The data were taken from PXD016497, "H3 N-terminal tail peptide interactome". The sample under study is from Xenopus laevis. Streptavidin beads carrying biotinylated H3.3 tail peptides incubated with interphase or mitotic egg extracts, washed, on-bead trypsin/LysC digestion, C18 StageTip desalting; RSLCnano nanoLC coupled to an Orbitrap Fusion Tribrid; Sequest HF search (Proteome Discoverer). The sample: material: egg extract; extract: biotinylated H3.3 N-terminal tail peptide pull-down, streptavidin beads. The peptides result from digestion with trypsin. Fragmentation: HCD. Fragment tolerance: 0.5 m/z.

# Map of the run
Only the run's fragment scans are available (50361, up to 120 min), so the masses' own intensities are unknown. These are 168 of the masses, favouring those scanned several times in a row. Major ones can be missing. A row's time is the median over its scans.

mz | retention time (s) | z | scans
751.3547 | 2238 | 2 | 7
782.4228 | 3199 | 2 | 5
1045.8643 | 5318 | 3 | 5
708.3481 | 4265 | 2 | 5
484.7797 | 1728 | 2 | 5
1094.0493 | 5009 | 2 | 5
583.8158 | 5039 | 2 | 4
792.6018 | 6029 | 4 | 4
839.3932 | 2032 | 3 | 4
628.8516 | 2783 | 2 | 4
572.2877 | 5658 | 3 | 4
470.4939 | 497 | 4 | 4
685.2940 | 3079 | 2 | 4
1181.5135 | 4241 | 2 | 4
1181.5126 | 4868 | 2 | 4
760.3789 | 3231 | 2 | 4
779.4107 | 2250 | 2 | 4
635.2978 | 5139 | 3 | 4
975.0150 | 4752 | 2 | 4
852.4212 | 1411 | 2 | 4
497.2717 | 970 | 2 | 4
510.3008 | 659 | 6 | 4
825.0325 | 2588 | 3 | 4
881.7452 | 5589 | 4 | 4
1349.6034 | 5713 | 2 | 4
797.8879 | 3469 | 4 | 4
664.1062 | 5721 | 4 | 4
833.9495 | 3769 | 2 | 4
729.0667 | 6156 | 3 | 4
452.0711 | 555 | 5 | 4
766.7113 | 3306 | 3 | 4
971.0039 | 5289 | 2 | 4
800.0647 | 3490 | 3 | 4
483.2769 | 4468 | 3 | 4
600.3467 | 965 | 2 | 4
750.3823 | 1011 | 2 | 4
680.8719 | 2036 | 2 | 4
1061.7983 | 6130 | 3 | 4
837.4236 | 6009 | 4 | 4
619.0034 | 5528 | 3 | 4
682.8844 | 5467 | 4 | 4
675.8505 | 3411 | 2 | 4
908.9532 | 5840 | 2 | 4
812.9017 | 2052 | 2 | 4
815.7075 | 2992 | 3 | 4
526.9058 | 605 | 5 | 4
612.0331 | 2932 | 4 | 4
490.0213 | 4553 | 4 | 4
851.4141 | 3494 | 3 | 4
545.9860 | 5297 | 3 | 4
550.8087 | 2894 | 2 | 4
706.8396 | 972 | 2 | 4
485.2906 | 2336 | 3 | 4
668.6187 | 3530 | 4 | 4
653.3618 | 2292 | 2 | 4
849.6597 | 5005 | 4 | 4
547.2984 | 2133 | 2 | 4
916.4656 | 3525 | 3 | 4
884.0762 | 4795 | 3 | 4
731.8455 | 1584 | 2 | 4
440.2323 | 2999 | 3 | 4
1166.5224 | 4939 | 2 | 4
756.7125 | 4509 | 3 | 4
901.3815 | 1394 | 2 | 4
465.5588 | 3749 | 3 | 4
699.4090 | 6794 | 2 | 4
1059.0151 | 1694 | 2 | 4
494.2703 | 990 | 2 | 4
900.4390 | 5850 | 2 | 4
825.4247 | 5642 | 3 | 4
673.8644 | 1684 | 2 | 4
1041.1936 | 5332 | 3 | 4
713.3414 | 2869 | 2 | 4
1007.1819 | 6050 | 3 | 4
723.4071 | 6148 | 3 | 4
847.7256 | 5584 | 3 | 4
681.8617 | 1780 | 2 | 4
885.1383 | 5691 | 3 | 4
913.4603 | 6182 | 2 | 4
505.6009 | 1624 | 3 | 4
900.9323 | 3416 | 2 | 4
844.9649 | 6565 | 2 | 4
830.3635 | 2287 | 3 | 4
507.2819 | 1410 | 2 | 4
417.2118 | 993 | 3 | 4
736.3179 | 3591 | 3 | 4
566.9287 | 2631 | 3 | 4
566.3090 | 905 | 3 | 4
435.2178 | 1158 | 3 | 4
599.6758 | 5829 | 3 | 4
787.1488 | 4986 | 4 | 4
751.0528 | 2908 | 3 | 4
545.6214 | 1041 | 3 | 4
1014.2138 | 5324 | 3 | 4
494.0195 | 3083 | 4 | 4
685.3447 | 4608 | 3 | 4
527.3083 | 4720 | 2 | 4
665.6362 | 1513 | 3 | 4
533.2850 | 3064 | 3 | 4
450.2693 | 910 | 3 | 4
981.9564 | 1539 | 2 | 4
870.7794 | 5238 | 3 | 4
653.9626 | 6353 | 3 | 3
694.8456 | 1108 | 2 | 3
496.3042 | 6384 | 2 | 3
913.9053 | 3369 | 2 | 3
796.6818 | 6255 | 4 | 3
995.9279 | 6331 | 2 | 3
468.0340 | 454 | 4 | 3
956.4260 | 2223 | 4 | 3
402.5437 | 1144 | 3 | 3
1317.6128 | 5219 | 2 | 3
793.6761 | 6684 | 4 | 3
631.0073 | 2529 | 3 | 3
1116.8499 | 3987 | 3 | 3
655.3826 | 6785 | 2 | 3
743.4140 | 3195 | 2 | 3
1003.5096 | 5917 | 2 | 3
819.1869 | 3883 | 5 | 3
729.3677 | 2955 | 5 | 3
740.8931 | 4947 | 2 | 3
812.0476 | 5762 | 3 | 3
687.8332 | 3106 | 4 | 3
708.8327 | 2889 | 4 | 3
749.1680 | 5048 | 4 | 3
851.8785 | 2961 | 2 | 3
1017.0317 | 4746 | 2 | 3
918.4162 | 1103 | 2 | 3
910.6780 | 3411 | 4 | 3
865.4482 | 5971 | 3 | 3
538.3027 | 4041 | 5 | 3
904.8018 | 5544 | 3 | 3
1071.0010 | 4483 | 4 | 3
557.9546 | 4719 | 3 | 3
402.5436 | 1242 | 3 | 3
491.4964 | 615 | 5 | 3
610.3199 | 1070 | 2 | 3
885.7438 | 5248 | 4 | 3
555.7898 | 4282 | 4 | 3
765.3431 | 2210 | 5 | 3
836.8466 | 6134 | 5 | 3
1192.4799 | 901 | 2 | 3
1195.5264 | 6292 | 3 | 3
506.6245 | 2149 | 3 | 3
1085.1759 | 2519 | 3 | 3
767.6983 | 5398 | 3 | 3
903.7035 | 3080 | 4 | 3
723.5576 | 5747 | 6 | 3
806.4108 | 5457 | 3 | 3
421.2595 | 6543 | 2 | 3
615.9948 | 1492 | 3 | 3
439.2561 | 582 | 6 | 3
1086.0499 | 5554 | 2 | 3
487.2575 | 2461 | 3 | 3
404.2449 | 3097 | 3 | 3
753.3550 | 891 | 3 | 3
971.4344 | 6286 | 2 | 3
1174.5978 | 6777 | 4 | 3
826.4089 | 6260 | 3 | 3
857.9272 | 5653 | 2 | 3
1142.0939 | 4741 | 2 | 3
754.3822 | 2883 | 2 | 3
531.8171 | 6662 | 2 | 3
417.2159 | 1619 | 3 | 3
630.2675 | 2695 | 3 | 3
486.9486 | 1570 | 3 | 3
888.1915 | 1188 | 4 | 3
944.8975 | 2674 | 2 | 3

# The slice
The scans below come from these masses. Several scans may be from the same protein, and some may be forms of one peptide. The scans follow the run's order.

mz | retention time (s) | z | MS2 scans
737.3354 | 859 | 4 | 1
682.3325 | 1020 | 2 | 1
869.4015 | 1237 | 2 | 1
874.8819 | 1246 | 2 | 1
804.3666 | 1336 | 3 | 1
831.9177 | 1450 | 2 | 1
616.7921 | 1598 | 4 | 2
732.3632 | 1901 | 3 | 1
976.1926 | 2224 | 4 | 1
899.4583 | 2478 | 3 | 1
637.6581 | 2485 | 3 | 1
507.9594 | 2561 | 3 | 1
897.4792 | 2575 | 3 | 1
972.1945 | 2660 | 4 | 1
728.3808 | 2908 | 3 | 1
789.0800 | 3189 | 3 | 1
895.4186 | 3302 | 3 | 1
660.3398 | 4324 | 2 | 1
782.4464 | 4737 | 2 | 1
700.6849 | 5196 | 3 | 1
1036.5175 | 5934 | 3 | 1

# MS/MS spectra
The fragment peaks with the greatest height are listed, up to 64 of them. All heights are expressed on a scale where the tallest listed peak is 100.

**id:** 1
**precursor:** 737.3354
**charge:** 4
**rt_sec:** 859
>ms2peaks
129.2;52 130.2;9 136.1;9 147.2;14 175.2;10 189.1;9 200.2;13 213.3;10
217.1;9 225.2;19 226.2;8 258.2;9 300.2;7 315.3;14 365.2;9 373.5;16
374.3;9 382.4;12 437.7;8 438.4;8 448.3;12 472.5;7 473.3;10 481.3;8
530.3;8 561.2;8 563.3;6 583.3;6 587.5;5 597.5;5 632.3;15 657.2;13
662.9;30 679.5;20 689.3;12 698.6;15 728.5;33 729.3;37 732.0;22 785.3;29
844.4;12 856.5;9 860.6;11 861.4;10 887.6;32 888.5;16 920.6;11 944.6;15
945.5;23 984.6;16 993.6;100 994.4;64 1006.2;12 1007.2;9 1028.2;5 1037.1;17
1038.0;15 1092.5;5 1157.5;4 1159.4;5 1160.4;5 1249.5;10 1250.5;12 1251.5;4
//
Marked peaks: 129.2 -> y1-H2O; 147.2 -> y1; 189.1 -> a2; 217.1 -> b2; 258.2 -> y2-H2O; 437.7 -> b8(2+); 448.3 -> y4; 481.3 -> b9(2+); 561.2 -> b5; 563.3 -> y5; 587.5 -> b11(2+); 632.3 -> b6; 662.9 -> y18(3+); 679.5 -> y12(2+); 729.3 -> y13(2+) or b7-NH3; 856.5 -> b8-H2O; 887.6 -> y16(2+); 984.6 -> y18-H2O(2+); 993.6 -> y18(2+); 1028.2 -> y19-H2O(2+); 1037.1 -> y19(2+); 1157.5 -> y10; 1250.5 -> b23(2+)
Candidates:
#1 DTKDTANQSPDSTEVAEERAHTDTAEK - confident, 99%

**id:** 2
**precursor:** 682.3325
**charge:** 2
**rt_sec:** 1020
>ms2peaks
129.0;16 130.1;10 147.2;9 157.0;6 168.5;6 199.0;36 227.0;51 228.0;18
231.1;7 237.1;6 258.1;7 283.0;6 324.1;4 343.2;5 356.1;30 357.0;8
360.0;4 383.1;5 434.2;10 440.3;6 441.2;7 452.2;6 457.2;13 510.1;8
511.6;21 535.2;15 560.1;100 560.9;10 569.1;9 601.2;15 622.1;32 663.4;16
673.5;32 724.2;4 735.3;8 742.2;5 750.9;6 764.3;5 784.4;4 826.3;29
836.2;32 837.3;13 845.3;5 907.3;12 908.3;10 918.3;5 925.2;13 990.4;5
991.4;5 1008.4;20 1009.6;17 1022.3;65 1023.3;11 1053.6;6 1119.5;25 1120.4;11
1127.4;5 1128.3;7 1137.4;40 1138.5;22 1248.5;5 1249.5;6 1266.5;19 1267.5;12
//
Marked peaks: 129.0 -> y1-H2O; 147.2 -> y1; 199.0 -> a2; 227.0 -> b2; 258.1 -> y2-H2O; 356.1 -> b3; 357.0 -> b3+i; 360.0 -> y3-NH3; 434.2 -> y4; 457.2 -> b4; 510.1 -> b5-H2O; 535.2 -> y5; 569.1 -> y11(2+); 601.2 -> a6; 622.1 -> y6; 673.5 -> p-H2O(2+); 724.2 -> b7-H2O; 735.3 -> y7; 742.2 -> b7; 836.2 -> y8; 837.3 -> y8+i; 907.3 -> y9; 990.4 -> y10-H2O; 991.4 -> y10-NH3; 1008.4 -> y10; 1119.5 -> y11-H2O; 1137.4 -> y11; 1138.5 -> y11+i; 1248.5 -> y12-H2O; 1249.5 -> y12-NH3; 1266.5 -> y12; 1267.5 -> y12+i
Candidates:
#1 PEETATLSTGTEK - confident, 99%

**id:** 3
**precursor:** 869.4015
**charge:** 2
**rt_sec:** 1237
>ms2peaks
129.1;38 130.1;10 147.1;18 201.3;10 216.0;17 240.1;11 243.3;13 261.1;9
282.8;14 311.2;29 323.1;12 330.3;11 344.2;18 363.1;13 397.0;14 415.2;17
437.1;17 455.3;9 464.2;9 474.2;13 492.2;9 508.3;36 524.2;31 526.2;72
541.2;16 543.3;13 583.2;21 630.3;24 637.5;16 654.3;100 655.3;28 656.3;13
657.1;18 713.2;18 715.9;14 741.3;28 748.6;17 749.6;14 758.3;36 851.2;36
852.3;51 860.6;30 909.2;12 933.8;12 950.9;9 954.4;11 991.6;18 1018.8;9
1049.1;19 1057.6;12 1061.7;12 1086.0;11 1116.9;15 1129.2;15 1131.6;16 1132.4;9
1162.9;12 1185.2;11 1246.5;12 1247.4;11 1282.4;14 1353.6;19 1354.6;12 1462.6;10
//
Marked peaks: 129.1 -> y1-H2O; 147.1 -> y1; 243.3 -> b2; 330.3 -> b3; 363.1 -> y3; 474.2 -> y4-H2O; 492.2 -> y4; 526.2 -> b5-NH3; 543.3 -> b5; 748.6 -> y13(2+); 860.6 -> p-H2O(2+); 1131.6 -> b10; 1246.5 -> b11; 1247.4 -> b11+i; 1462.6 -> b13
Candidates:
#1 LESVNRDVSMDESEK - confident, 99%

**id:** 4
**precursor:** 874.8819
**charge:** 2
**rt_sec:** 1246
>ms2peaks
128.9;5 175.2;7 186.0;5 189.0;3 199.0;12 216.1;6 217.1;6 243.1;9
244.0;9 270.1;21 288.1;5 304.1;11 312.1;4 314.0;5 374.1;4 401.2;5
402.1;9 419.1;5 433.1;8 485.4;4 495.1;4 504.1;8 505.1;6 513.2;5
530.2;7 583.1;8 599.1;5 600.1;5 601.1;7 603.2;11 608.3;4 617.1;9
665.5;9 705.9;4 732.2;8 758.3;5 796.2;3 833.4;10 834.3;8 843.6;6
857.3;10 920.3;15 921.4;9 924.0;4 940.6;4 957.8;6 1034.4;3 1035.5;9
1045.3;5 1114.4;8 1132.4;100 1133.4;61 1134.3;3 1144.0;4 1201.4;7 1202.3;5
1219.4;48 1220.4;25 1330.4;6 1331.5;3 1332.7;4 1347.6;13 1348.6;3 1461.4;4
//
Marked peaks: 189.0 -> a2; 199.0 -> b2-H2O; 217.1 -> b2; 270.1 -> b3-H2O; 288.1 -> b3; 304.1 -> y2; 374.1 -> a4; 402.1 -> b4; 433.1 -> y3; 504.1 -> y4; 513.2 -> b5-NH3; 530.2 -> b5; 599.1 -> b6-H2O; 603.2 -> y5; 617.1 -> b6; 665.5 -> y12-H2O(2+); 732.2 -> y6; 833.4 -> y7; 920.3 -> y8; 921.4 -> y8+i; 1035.5 -> y9; 1114.4 -> y10-H2O; 1132.4 -> y10; 1133.4 -> y10+i; 1201.4 -> y11-H2O; 1202.3 -> y11-H2O+i; 1219.4 -> y11; 1220.4 -> y11+i; 1330.4 -> y12-NH3; 1331.5 -> y12-NH3+i; 1347.6 -> y12; 1348.6 -> y12+i; 1461.4 -> y13
Candidates:
#1 DTANQSPDSTEVAEER - confident, 99%

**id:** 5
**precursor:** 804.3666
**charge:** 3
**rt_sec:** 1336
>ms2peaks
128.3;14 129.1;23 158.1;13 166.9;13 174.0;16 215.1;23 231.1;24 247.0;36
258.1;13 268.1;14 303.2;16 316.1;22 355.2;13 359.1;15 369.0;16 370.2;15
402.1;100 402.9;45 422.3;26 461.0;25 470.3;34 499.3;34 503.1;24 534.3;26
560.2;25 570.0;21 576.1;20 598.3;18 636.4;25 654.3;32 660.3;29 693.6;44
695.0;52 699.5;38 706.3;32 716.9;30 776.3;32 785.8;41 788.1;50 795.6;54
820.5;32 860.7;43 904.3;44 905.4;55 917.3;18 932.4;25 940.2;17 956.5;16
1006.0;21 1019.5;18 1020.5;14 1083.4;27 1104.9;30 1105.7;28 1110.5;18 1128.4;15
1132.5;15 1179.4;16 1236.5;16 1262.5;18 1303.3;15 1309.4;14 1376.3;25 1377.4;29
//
Marked peaks: 129.1 -> y1-H2O; 247.0 -> b2; 303.2 -> y6(2+); 316.1 -> b3-H2O; 534.3 -> b5; 654.3 -> b13(2+); 693.6 -> y21(3+); 706.3 -> y7; 820.5 -> b8; 860.7 -> y17(2+); 904.3 -> b18(2+) or y9; 932.4 -> b19(2+); 1083.4 -> y22(2+); 1104.9 -> y11; 1179.4 -> b11; 1236.5 -> b12
Candidates:
#1 MDSEASAKTEEGASITPTGNEASK - confident, 99%

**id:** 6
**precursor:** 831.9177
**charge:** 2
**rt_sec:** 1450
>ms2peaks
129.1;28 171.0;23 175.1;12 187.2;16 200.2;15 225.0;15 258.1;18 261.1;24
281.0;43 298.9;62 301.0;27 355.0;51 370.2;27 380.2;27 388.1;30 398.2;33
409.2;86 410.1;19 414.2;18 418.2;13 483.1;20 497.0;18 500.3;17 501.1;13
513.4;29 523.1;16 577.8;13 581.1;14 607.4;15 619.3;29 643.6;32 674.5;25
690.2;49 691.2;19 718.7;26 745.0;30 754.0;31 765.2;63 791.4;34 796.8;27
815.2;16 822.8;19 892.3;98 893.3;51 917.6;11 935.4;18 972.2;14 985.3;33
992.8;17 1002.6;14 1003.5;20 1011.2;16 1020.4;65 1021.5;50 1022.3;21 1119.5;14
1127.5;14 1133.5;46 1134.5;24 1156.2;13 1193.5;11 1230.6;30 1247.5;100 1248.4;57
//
Marked peaks: 129.1 -> b2 or y1-H2O; 261.1 -> y3; 398.2 -> b5-H2O; 619.3 -> y6; 690.2 -> y7; 691.2 -> y7+i; 791.4 -> y8; 822.8 -> p-H2O(2+); 892.3 -> y9; 893.3 -> y9+i; 1003.5 -> y10-NH3; 1020.4 -> y10; 1021.5 -> y10+i; 1127.5 -> b12-H2O; 1133.5 -> y11; 1134.5 -> y11+i; 1230.6 -> y12-NH3; 1247.5 -> y12; 1248.4 -> y12+i
Candidates:
#1 AGTSVNLQTTATQEGGK - confident, 99%

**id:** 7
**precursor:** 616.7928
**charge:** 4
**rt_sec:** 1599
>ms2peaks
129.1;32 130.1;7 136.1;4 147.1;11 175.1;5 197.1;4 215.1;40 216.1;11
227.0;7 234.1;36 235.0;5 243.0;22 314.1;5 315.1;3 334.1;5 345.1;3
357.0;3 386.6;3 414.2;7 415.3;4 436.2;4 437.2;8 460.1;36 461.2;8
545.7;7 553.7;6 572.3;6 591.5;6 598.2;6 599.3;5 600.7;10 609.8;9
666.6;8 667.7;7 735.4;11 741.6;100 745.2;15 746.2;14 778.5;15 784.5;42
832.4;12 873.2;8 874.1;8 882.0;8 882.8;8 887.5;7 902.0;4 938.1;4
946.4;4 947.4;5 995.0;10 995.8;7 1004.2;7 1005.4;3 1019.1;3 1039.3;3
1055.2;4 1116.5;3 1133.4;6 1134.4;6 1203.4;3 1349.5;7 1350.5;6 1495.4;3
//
Marked peaks: 129.1 -> y1-H2O; 147.1 -> y1; 215.1 -> a2; 234.1 -> y2; 243.0 -> b2; 437.2 -> y8(2+); 460.1 -> y4; 461.2 -> y4+i; 600.7 -> y11-H2O(2+); 609.8 -> y11(2+); 735.4 -> y20-H2O(3+); 741.6 -> y20(3+); 745.2 -> y7; 778.5 -> y21-H2O(3+); 784.5 -> y21(3+)
Candidates:
#1 LESVNRDVSMDESEKGEVPESK - confident, 99%

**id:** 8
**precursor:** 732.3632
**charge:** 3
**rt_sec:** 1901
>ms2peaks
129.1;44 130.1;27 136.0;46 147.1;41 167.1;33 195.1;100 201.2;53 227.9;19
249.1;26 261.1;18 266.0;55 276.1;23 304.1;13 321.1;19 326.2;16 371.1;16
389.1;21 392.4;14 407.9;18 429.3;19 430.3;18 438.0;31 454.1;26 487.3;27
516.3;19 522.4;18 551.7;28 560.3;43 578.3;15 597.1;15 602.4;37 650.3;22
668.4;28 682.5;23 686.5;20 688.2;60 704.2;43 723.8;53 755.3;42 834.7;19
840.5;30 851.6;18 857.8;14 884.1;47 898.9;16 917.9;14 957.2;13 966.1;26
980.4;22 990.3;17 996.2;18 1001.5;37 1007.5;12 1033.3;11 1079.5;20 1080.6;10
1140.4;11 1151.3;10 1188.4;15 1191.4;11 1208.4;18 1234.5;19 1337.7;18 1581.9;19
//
Marked peaks: 129.1 -> y1-H2O; 136.0 -> imm Y; 147.1 -> y1; 167.1 -> a2; 195.1 -> b2; 266.0 -> b3; 276.1 -> y2; 389.1 -> y3; 429.3 -> b4; 516.3 -> b5 or y5-NH3; 597.1 -> b6-H2O or b17-H2O(3+); 840.5 -> y15(2+) or b9-H2O; 851.6 -> b16-H2O(2+); 884.1 -> y16(2+); 980.4 -> y8; 1001.5 -> y18(2+); 1079.5 -> y9; 1080.6 -> y9+i; 1337.7 -> y11
Candidates:
#1 GHAYSVTAAEEVQYRGSLEK - fairly confident, 95%

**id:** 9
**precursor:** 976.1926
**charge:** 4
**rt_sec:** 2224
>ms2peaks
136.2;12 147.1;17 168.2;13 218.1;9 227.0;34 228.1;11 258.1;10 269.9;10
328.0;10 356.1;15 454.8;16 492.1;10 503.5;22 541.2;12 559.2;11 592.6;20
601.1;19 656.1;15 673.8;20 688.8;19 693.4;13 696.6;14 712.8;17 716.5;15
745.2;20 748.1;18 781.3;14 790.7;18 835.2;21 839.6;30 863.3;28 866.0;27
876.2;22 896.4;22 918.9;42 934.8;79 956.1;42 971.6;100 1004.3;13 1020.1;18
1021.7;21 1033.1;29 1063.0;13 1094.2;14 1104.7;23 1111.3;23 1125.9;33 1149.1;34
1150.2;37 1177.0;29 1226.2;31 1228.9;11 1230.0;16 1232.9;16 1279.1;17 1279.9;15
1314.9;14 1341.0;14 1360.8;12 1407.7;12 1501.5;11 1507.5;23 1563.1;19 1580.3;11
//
Compared with scan 2, this peptide measures about 2538.09 Da heavier. Shared peaks include scan 2's b2, b3 and y1.
Marked peaks: 147.1 -> y1; 218.1 -> y2; 227.0 -> b2; 328.0 -> a3; 356.1 -> b3; 896.4 -> b17(2+); 934.8 -> y18(2+); 971.6 -> p-H2O(4+); 1125.9 -> y33(3+); 1149.1 -> y34(3+); 1226.2 -> y36(3+); 1279.1 -> y25(2+); 1407.7 -> y27(2+) or y13-NH3
Candidates:
#1 PEETATLSTGTEKTEDTATAPSTSADKADGM[Oxidation]DIDTEAK - fairly confident, 90%

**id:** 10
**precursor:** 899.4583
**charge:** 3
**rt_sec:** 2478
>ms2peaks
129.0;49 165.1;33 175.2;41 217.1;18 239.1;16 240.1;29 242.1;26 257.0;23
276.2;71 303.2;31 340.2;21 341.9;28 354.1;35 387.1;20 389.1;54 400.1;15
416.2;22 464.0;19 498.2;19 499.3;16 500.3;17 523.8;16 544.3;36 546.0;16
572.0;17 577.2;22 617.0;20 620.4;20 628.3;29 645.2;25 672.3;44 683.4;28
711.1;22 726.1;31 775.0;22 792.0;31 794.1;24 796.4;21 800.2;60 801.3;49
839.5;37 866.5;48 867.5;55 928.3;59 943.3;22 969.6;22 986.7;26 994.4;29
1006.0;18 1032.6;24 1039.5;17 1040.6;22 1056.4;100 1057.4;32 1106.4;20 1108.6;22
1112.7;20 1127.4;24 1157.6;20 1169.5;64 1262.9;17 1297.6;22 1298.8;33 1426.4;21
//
Marked peaks: 175.2 -> y1; 276.2 -> b2; 303.2 -> y2; 389.1 -> b3; 416.2 -> y3; 544.3 -> y4; 628.3 -> b5-NH3; 645.2 -> b5; 672.3 -> y5; 800.2 -> y6; 928.3 -> y7; 1056.4 -> y8; 1057.4 -> y8+i; 1169.5 -> y9; 1297.6 -> y10
Candidates:
#1 FQLQQQQNQQQQLQQQQQLQR - confident, 99%

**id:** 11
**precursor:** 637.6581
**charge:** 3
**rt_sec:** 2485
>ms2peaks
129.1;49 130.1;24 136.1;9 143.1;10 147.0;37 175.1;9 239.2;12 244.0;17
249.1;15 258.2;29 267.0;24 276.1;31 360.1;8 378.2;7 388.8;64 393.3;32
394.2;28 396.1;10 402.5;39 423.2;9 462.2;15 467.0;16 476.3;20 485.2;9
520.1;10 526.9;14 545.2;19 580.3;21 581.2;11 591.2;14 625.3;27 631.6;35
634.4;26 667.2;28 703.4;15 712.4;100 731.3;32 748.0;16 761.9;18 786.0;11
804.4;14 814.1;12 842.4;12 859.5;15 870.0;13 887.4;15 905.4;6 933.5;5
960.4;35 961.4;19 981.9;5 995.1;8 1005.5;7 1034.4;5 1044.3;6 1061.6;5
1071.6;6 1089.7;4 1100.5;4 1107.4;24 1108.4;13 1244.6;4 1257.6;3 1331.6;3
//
Marked peaks: 129.1 -> y1-H2O; 147.0 -> y1; 267.0 -> b2; 276.1 -> y2; 396.1 -> b3; 402.5 -> b7(2+); 423.2 -> b11(3+); 467.0 -> b4; 476.3 -> b8(2+); 526.9 -> b9(2+); 545.2 -> y5; 580.3 -> b5; 581.2 -> b5+i; 591.2 -> b10(2+); 625.3 -> b11-H2O(2+); 631.6 -> p-H2O(3+); 634.4 -> b11(2+); 667.2 -> b6; 703.4 -> b13-H2O(2+); 712.4 -> b13(2+); 731.3 -> y7; 761.9 -> b14(2+); 859.5 -> y8; 887.4 -> y16(2+); 960.4 -> y9; 961.4 -> y9+i; 1034.4 -> b9-H2O; 1107.4 -> y10; 1108.4 -> y10+i; 1244.6 -> y11; 1331.6 -> y12
Candidates:
#1 HEEAISHFTQSVGVIEK - confident, 99%

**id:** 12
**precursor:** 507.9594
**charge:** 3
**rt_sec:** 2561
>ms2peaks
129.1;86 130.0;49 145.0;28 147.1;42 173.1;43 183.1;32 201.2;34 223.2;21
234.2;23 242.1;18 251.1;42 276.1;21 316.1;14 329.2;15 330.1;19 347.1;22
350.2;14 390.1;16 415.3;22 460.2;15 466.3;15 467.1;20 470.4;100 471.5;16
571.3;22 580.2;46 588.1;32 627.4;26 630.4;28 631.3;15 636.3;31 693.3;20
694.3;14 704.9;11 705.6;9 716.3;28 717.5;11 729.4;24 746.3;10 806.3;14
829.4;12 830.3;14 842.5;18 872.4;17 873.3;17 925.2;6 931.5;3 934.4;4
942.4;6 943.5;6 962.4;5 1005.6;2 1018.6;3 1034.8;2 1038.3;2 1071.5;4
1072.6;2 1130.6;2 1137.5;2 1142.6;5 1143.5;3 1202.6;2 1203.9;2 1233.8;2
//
Marked peaks: 129.1 -> y1-H2O; 147.1 -> y1; 251.1 -> b2; 276.1 -> y2; 329.2 -> y3-H2O; 330.1 -> y3-NH3; 347.1 -> y3; 415.3 -> y7(2+); 460.2 -> y4; 470.4 -> y12(3+); 580.2 -> b5; 588.1 -> y5 or b10(2+); 627.4 -> y11-H2O(2+); 636.3 -> y11(2+); 693.3 -> b6; 704.9 -> y12(2+); 716.3 -> y6; 717.5 -> y6+i; 806.3 -> b7; 829.4 -> y7; 934.4 -> b8; 942.4 -> y8; 1071.5 -> y9; 1072.6 -> y9+i; 1142.6 -> y10; 1143.5 -> y10+i
Candidates:
#1 LHEAEILKQLAEK - confident, 99%

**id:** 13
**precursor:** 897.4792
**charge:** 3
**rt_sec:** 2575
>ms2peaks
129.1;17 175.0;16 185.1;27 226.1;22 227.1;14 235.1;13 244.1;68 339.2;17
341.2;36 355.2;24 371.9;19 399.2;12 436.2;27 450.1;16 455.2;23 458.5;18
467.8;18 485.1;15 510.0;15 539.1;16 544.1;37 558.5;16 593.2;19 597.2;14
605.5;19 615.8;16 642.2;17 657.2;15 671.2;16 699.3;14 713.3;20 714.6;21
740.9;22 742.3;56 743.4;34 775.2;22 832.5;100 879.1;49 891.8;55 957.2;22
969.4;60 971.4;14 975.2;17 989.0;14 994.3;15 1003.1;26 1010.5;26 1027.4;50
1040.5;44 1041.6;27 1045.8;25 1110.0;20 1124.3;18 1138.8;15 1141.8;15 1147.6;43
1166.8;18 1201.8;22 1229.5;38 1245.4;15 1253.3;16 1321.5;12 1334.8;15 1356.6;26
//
Marked peaks: 185.1 -> b2; 244.1 -> a3; 450.1 -> b9(2+); 544.1 -> b6; 657.2 -> b7; 742.3 -> y6; 743.4 -> y6+i; 832.5 -> y16(2+); 969.4 -> y9; 975.2 -> b20(2+); 1027.4 -> b10; 1040.5 -> y10; 1041.6 -> y10+i; 1110.0 -> y21(2+); 1124.3 -> b11; 1166.8 -> y22(2+); 1356.6 -> y13
Candidates:
#1 [Acetyl]-AASSNALNKQPPIQSTAGAVPVRNEK - confident, 99%

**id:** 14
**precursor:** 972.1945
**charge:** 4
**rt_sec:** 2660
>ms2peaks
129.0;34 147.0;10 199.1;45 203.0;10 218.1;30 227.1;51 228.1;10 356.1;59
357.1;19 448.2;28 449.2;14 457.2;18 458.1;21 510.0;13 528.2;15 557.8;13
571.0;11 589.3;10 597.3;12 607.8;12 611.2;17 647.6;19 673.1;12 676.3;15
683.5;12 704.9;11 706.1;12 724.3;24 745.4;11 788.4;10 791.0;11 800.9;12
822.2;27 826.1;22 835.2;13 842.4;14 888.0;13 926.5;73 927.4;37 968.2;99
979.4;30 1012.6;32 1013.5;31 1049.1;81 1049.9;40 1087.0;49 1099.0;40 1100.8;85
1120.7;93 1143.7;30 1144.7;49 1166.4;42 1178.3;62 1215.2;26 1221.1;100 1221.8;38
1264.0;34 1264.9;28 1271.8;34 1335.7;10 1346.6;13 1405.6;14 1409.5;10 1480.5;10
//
Against scan 9, the neutral mass is about 15.99 Da lighter. Recurring here: scan 9's b2, b3, y1 and y2. Moved by the same mass, divided by the ion's charge: scan 9's y18(2+) to 926.5.
Marked peaks: 129.0 -> y1-H2O; 147.0 -> y1; 199.1 -> a2; 218.1 -> y2; 227.1 -> b2; 356.1 -> b3; 357.1 -> b3+i; 448.2 -> y4; 457.2 -> b4; 528.2 -> b5; 611.2 -> b6-H2O; 647.6 -> y12(2+); 676.3 -> y6; 704.9 -> y13(2+); 724.3 -> b7-H2O or b14(2+); 788.4 -> b15(2+); 926.5 -> y18(2+); 979.4 -> y9; 1012.6 -> y20(2+); 1049.1 -> y31(3+); 1099.0 -> y22(2+)
Candidates:
#1 PEETATLSTGTEKTEDTATAPSTSADKADGMDIDTEAK - confident, 99%

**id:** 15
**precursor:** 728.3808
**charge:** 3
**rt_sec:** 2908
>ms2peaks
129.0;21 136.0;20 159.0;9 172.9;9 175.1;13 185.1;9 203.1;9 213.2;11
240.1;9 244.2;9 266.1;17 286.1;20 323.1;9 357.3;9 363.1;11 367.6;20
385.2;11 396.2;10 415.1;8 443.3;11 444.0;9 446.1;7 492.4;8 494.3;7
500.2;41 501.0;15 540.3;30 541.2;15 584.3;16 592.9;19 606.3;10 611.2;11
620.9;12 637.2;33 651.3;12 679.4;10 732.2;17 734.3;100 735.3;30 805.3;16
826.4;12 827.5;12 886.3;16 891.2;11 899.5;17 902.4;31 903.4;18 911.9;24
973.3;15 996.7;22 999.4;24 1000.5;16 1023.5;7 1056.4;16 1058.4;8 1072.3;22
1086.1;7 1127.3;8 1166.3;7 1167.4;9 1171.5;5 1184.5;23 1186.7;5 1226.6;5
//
Marked peaks: 129.0 -> y1-H2O; 136.0 -> imm Y; 446.1 -> b4; 500.2 -> y10(2+) or b10(2+); 540.3 -> y5; 592.9 -> y12(2+) or b12(2+); 637.2 -> y6; 732.2 -> b7; 734.3 -> y7; 735.3 -> y7+i; 805.3 -> y8; 886.3 -> b9; 902.4 -> y9; 903.4 -> y9+i; 999.4 -> y10 or b10; 1056.4 -> y11 or y21(2+); 1127.3 -> b11; 1166.3 -> b12-H2O; 1184.5 -> y12 or b12
Candidates:
#1 APNYGTQPGLQGPPAPPPPAQK - confident, 99%

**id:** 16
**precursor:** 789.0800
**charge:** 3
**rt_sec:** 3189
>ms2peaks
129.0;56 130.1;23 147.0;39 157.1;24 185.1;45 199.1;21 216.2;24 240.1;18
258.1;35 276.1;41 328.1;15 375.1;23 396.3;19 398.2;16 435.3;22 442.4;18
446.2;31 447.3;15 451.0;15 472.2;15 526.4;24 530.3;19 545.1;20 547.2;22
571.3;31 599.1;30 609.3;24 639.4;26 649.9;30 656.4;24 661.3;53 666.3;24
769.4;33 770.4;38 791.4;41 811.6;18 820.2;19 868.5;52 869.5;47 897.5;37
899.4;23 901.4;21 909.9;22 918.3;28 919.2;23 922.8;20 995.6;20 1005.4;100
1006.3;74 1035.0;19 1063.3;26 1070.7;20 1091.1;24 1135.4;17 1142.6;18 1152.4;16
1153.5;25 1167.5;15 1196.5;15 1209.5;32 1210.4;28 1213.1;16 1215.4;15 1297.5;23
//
Marked peaks: 129.0 -> y1-H2O; 147.0 -> y1; 157.1 -> a2; 185.1 -> b2; 258.1 -> y2-H2O; 276.1 -> y2; 375.1 -> y3; 398.2 -> a4; 446.2 -> y4; 526.4 -> b11-H2O(2+); 547.2 -> y5; 656.4 -> b6; 661.3 -> y6; 769.4 -> b7; 868.5 -> b8; 909.9 -> b18(2+); 918.3 -> y8; 1005.4 -> y9; 1006.3 -> y9+i; 1035.0 -> y20(2+); 1091.1 -> y21(2+); 1135.4 -> y10-NH3; 1152.4 -> y10; 1209.5 -> y11; 1210.4 -> y11+i
Candidates:
#1 IALKETLVGGSSGFSQENTAVEK - confident, 99%

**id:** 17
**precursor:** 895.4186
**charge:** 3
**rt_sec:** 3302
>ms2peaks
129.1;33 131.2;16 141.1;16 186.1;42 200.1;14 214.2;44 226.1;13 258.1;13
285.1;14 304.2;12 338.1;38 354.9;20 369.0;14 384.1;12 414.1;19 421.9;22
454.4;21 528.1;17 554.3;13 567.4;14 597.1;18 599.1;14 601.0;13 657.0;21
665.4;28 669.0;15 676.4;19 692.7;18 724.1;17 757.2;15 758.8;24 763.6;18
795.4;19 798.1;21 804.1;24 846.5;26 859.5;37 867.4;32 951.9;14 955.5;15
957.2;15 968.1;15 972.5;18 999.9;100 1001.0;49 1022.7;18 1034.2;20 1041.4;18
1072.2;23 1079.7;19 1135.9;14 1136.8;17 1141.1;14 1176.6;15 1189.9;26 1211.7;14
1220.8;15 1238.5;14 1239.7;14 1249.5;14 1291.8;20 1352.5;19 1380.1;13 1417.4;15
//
Marked peaks: 186.1 -> a2; 214.2 -> b2; 285.1 -> b3; 338.1 -> y2; 414.1 -> b4; 528.1 -> b5; 724.1 -> b14(2+); 758.8 -> y13(2+); 859.5 -> y15(2+); 951.9 -> y17(2+); 999.9 -> y18(2+); 1022.7 -> b20-H2O(2+); 1072.2 -> b21-H2O(2+); 1135.9 -> y21(2+); 1238.5 -> y11; 1352.5 -> y12
Candidates:
#1 NVAENSAPALSDYNEKVDGSVADYR - confident, 99%

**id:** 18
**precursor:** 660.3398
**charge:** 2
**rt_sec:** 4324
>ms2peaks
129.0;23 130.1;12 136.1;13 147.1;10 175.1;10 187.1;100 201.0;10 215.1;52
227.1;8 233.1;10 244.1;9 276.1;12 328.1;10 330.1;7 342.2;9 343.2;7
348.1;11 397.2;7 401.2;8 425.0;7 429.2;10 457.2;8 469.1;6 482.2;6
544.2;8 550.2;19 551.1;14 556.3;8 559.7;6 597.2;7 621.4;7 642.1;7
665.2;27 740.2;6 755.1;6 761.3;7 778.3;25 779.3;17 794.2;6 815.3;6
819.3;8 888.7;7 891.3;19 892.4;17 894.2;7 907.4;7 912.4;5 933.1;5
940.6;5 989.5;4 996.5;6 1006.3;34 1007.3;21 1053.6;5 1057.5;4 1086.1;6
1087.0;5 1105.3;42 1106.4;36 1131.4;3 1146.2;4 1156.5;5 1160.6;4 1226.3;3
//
Marked peaks: 129.0 -> y1-H2O; 147.1 -> y1; 187.1 -> a2; 215.1 -> b2; 330.1 -> y4-H2O; 348.1 -> y4; 401.2 -> a4; 429.2 -> b4; 550.2 -> y6; 665.2 -> y7; 761.3 -> y8-NH3; 778.3 -> y8; 891.3 -> y9; 989.5 -> y10-NH3; 1006.3 -> y10; 1007.3 -> y10+i; 1105.3 -> y11; 1106.4 -> y11+i
Candidates:
#1 TIVDLLDSDGSGK - confident, 99%

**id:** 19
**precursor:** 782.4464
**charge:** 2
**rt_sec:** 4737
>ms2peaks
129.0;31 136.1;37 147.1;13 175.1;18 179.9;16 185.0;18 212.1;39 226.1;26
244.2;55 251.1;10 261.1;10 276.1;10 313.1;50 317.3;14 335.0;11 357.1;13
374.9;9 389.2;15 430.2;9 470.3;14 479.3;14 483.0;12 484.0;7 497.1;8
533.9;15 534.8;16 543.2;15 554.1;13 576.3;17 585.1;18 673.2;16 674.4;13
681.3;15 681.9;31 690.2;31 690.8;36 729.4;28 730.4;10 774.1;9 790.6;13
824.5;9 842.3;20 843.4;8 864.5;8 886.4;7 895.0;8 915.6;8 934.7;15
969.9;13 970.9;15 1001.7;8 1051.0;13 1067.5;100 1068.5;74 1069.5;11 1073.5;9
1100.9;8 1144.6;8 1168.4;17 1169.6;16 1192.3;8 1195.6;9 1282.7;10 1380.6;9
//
Marked peaks: 175.1 -> y1; 185.0 -> b2; 317.3 -> y3; 430.2 -> y4; 479.3 -> b5-H2O; 497.1 -> b5; 543.2 -> y5; 690.8 -> y13(2+); 729.4 -> y7; 730.4 -> y7+i; 842.3 -> y8; 843.4 -> y8+i; 1067.5 -> y10; 1068.5 -> y10+i; 1168.4 -> y11; 1169.6 -> y11+i; 1282.7 -> y12
Candidates:
#1 IAPNTPQLADIIAAR - confident, 99%

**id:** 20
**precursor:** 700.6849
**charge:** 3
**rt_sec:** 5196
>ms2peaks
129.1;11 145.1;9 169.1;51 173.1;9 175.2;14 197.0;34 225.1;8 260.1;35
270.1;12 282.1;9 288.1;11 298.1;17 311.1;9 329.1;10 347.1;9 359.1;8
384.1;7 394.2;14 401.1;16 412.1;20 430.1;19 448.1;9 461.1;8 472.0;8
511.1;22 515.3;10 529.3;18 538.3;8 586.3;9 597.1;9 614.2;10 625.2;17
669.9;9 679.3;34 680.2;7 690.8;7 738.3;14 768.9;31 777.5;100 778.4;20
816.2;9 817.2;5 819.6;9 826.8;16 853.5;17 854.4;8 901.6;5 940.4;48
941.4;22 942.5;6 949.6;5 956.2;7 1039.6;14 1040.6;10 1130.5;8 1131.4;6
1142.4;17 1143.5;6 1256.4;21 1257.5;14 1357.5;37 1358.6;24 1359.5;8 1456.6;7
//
Marked peaks: 145.1 -> b2 or y2(2+); 175.2 -> y1; 260.1 -> b3; 270.1 -> y2-H2O or y4(2+); 288.1 -> y2; 329.1 -> b4-H2O; 347.1 -> b4; 384.1 -> y3-NH3; 401.1 -> y3; 430.1 -> b5-H2O; 448.1 -> b5; 538.3 -> y4; 614.2 -> y17(3+); 625.2 -> y5; 679.3 -> y12(2+); 738.3 -> y6; 777.5 -> y14(2+); 816.2 -> a9; 826.8 -> y15(2+); 853.5 -> y7; 854.4 -> y7+i; 940.4 -> y8; 941.4 -> y8+i; 1039.6 -> y9; 1040.6 -> y9+i; 1142.4 -> y10; 1143.5 -> y10+i; 1256.4 -> y11; 1257.5 -> y11+i; 1357.5 -> y12; 1358.6 -> y12+i; 1456.6 -> y13
Candidates:
#1 SGDSTVPVTNCVSDISHLIR - confident, 99%

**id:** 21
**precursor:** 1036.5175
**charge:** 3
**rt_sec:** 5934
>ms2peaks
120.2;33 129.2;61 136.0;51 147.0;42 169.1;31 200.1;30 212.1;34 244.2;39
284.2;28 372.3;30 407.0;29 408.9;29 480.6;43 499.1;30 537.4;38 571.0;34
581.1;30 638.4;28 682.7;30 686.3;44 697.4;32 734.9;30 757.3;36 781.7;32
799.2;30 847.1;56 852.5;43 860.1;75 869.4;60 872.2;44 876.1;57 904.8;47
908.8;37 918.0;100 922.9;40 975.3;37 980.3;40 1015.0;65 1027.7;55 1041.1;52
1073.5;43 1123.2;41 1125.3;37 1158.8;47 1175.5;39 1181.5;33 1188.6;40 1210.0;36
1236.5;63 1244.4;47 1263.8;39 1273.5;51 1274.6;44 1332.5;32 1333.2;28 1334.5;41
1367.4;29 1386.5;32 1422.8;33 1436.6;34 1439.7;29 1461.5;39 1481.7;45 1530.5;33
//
Marked peaks: 120.2 -> imm F; 147.0 -> y1; 200.1 -> a2; 372.3 -> y3; 537.4 -> b10(2+); 869.4 -> y16(2+); 918.0 -> y17(2+); 1073.5 -> b10; 1236.5 -> y11; 1481.7 -> b28(2+)
Candidates:
#1 RASGQAFELILSPPSMDAAPDLSITS[Phospho]PKK - tentative, 55%
#2 something else - tentative, 45%

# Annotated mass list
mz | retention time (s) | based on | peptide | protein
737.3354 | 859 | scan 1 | DTKDTANQSPDSTEVAEERAHTDTAEK | Nuclear autoantigenic sperm protein (A0A974D3F5)
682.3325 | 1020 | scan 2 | PEETATLSTGTEK | Nuclear autoantigenic sperm protein (A0A974D3F5)
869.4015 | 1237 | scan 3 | LESVNRDVSMDESEK | Nuclear autoantigenic sperm protein (A0A974D3F5)
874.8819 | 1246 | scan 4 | DTANQSPDSTEVAEER | Nuclear autoantigenic sperm protein (A0A974D3F5)
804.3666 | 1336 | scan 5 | MDSEASAKTEEGASITPTGNEASK | Nuclear autoantigenic sperm protein (A0A974D3F5)
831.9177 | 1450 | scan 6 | AGTSVNLQTTATQEGGK | nomo3.L
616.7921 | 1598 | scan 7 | LESVNRDVSMDESEKGEVPESK | Nuclear autoantigenic sperm protein (A0A974D3F5)
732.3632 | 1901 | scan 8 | GHAYSVTAAEEVQYRGSLEK | capn2.L
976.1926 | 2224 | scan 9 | PEETATLSTGTEKTEDTATAPSTSADKADGM[Oxidation]DIDTEAK | Nuclear autoantigenic sperm protein (A0A974D3F5)
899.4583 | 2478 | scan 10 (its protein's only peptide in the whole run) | FQLQQQQNQQQQLQQQQQLQR | med15.S (rests on one peptide)
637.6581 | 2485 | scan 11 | HEEAISHFTQSVGVIEK | Nuclear autoantigenic sperm protein (A0A974D3F5)
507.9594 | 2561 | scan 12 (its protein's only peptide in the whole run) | LHEAEILKQLAEK | stmn1-a (rests on one peptide)
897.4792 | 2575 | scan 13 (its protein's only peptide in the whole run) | [Acetyl]-AASSNALNKQPPIQSTAGAVPVRNEK | a variant or close relative of mfap1.L (rests on one peptide)
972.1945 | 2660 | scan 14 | PEETATLSTGTEKTEDTATAPSTSADKADGMDIDTEAK | Nuclear autoantigenic sperm protein (A0A974D3F5)
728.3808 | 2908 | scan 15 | APNYGTQPGLQGPPAPPPPAQK | sec24c.S
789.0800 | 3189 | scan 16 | IALKETLVGGSSGFSQENTAVEK | Nuclear autoantigenic sperm protein (A0A974D3F5)
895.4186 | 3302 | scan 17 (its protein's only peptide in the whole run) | NVAENSAPALSDYNEKVDGSVADYR | ocln (rests on one peptide)
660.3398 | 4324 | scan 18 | TIVDLLDSDGSGK | capn2.L
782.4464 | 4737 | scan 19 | IAPNTPQLADIIAAR | nomo3.L
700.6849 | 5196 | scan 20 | SGDSTVPVTNCVSDISHLIR | Nuclear autoantigenic sperm protein (A0A974D3F5)
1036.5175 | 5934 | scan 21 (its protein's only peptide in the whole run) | RASGQAFELILSPPSMDAAPDLSITS[Phospho]PKK (uncertain) | stmn1-a, if the peptide is right (rests on one peptide)

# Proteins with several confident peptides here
- Scans 1, 2, 3, 4, 5, 7, 9, 11, 14, 16 and 20: 10 peptides of Nuclear autoantigenic sperm protein (XELAEV_18023070mg, A0A974D3F5). These scans cover residues 2-39, 200-221, 248-298, 422-438 and 491-533 of its 591 residues.
- Scans 6 and 19: 2 peptides of NODAL modulator 3 L homeolog isoform X1 (nomo3.L, A0A1L8EXK5). These scans cover residues 141-157 and 380-394 of its 1207 residues.
- Scans 8 and 18: 2 peptides of Calpain-2 catalytic subunit (capn2.L, Q6P415). These scans cover residues 261-280 and 578-590 of its 699 residues.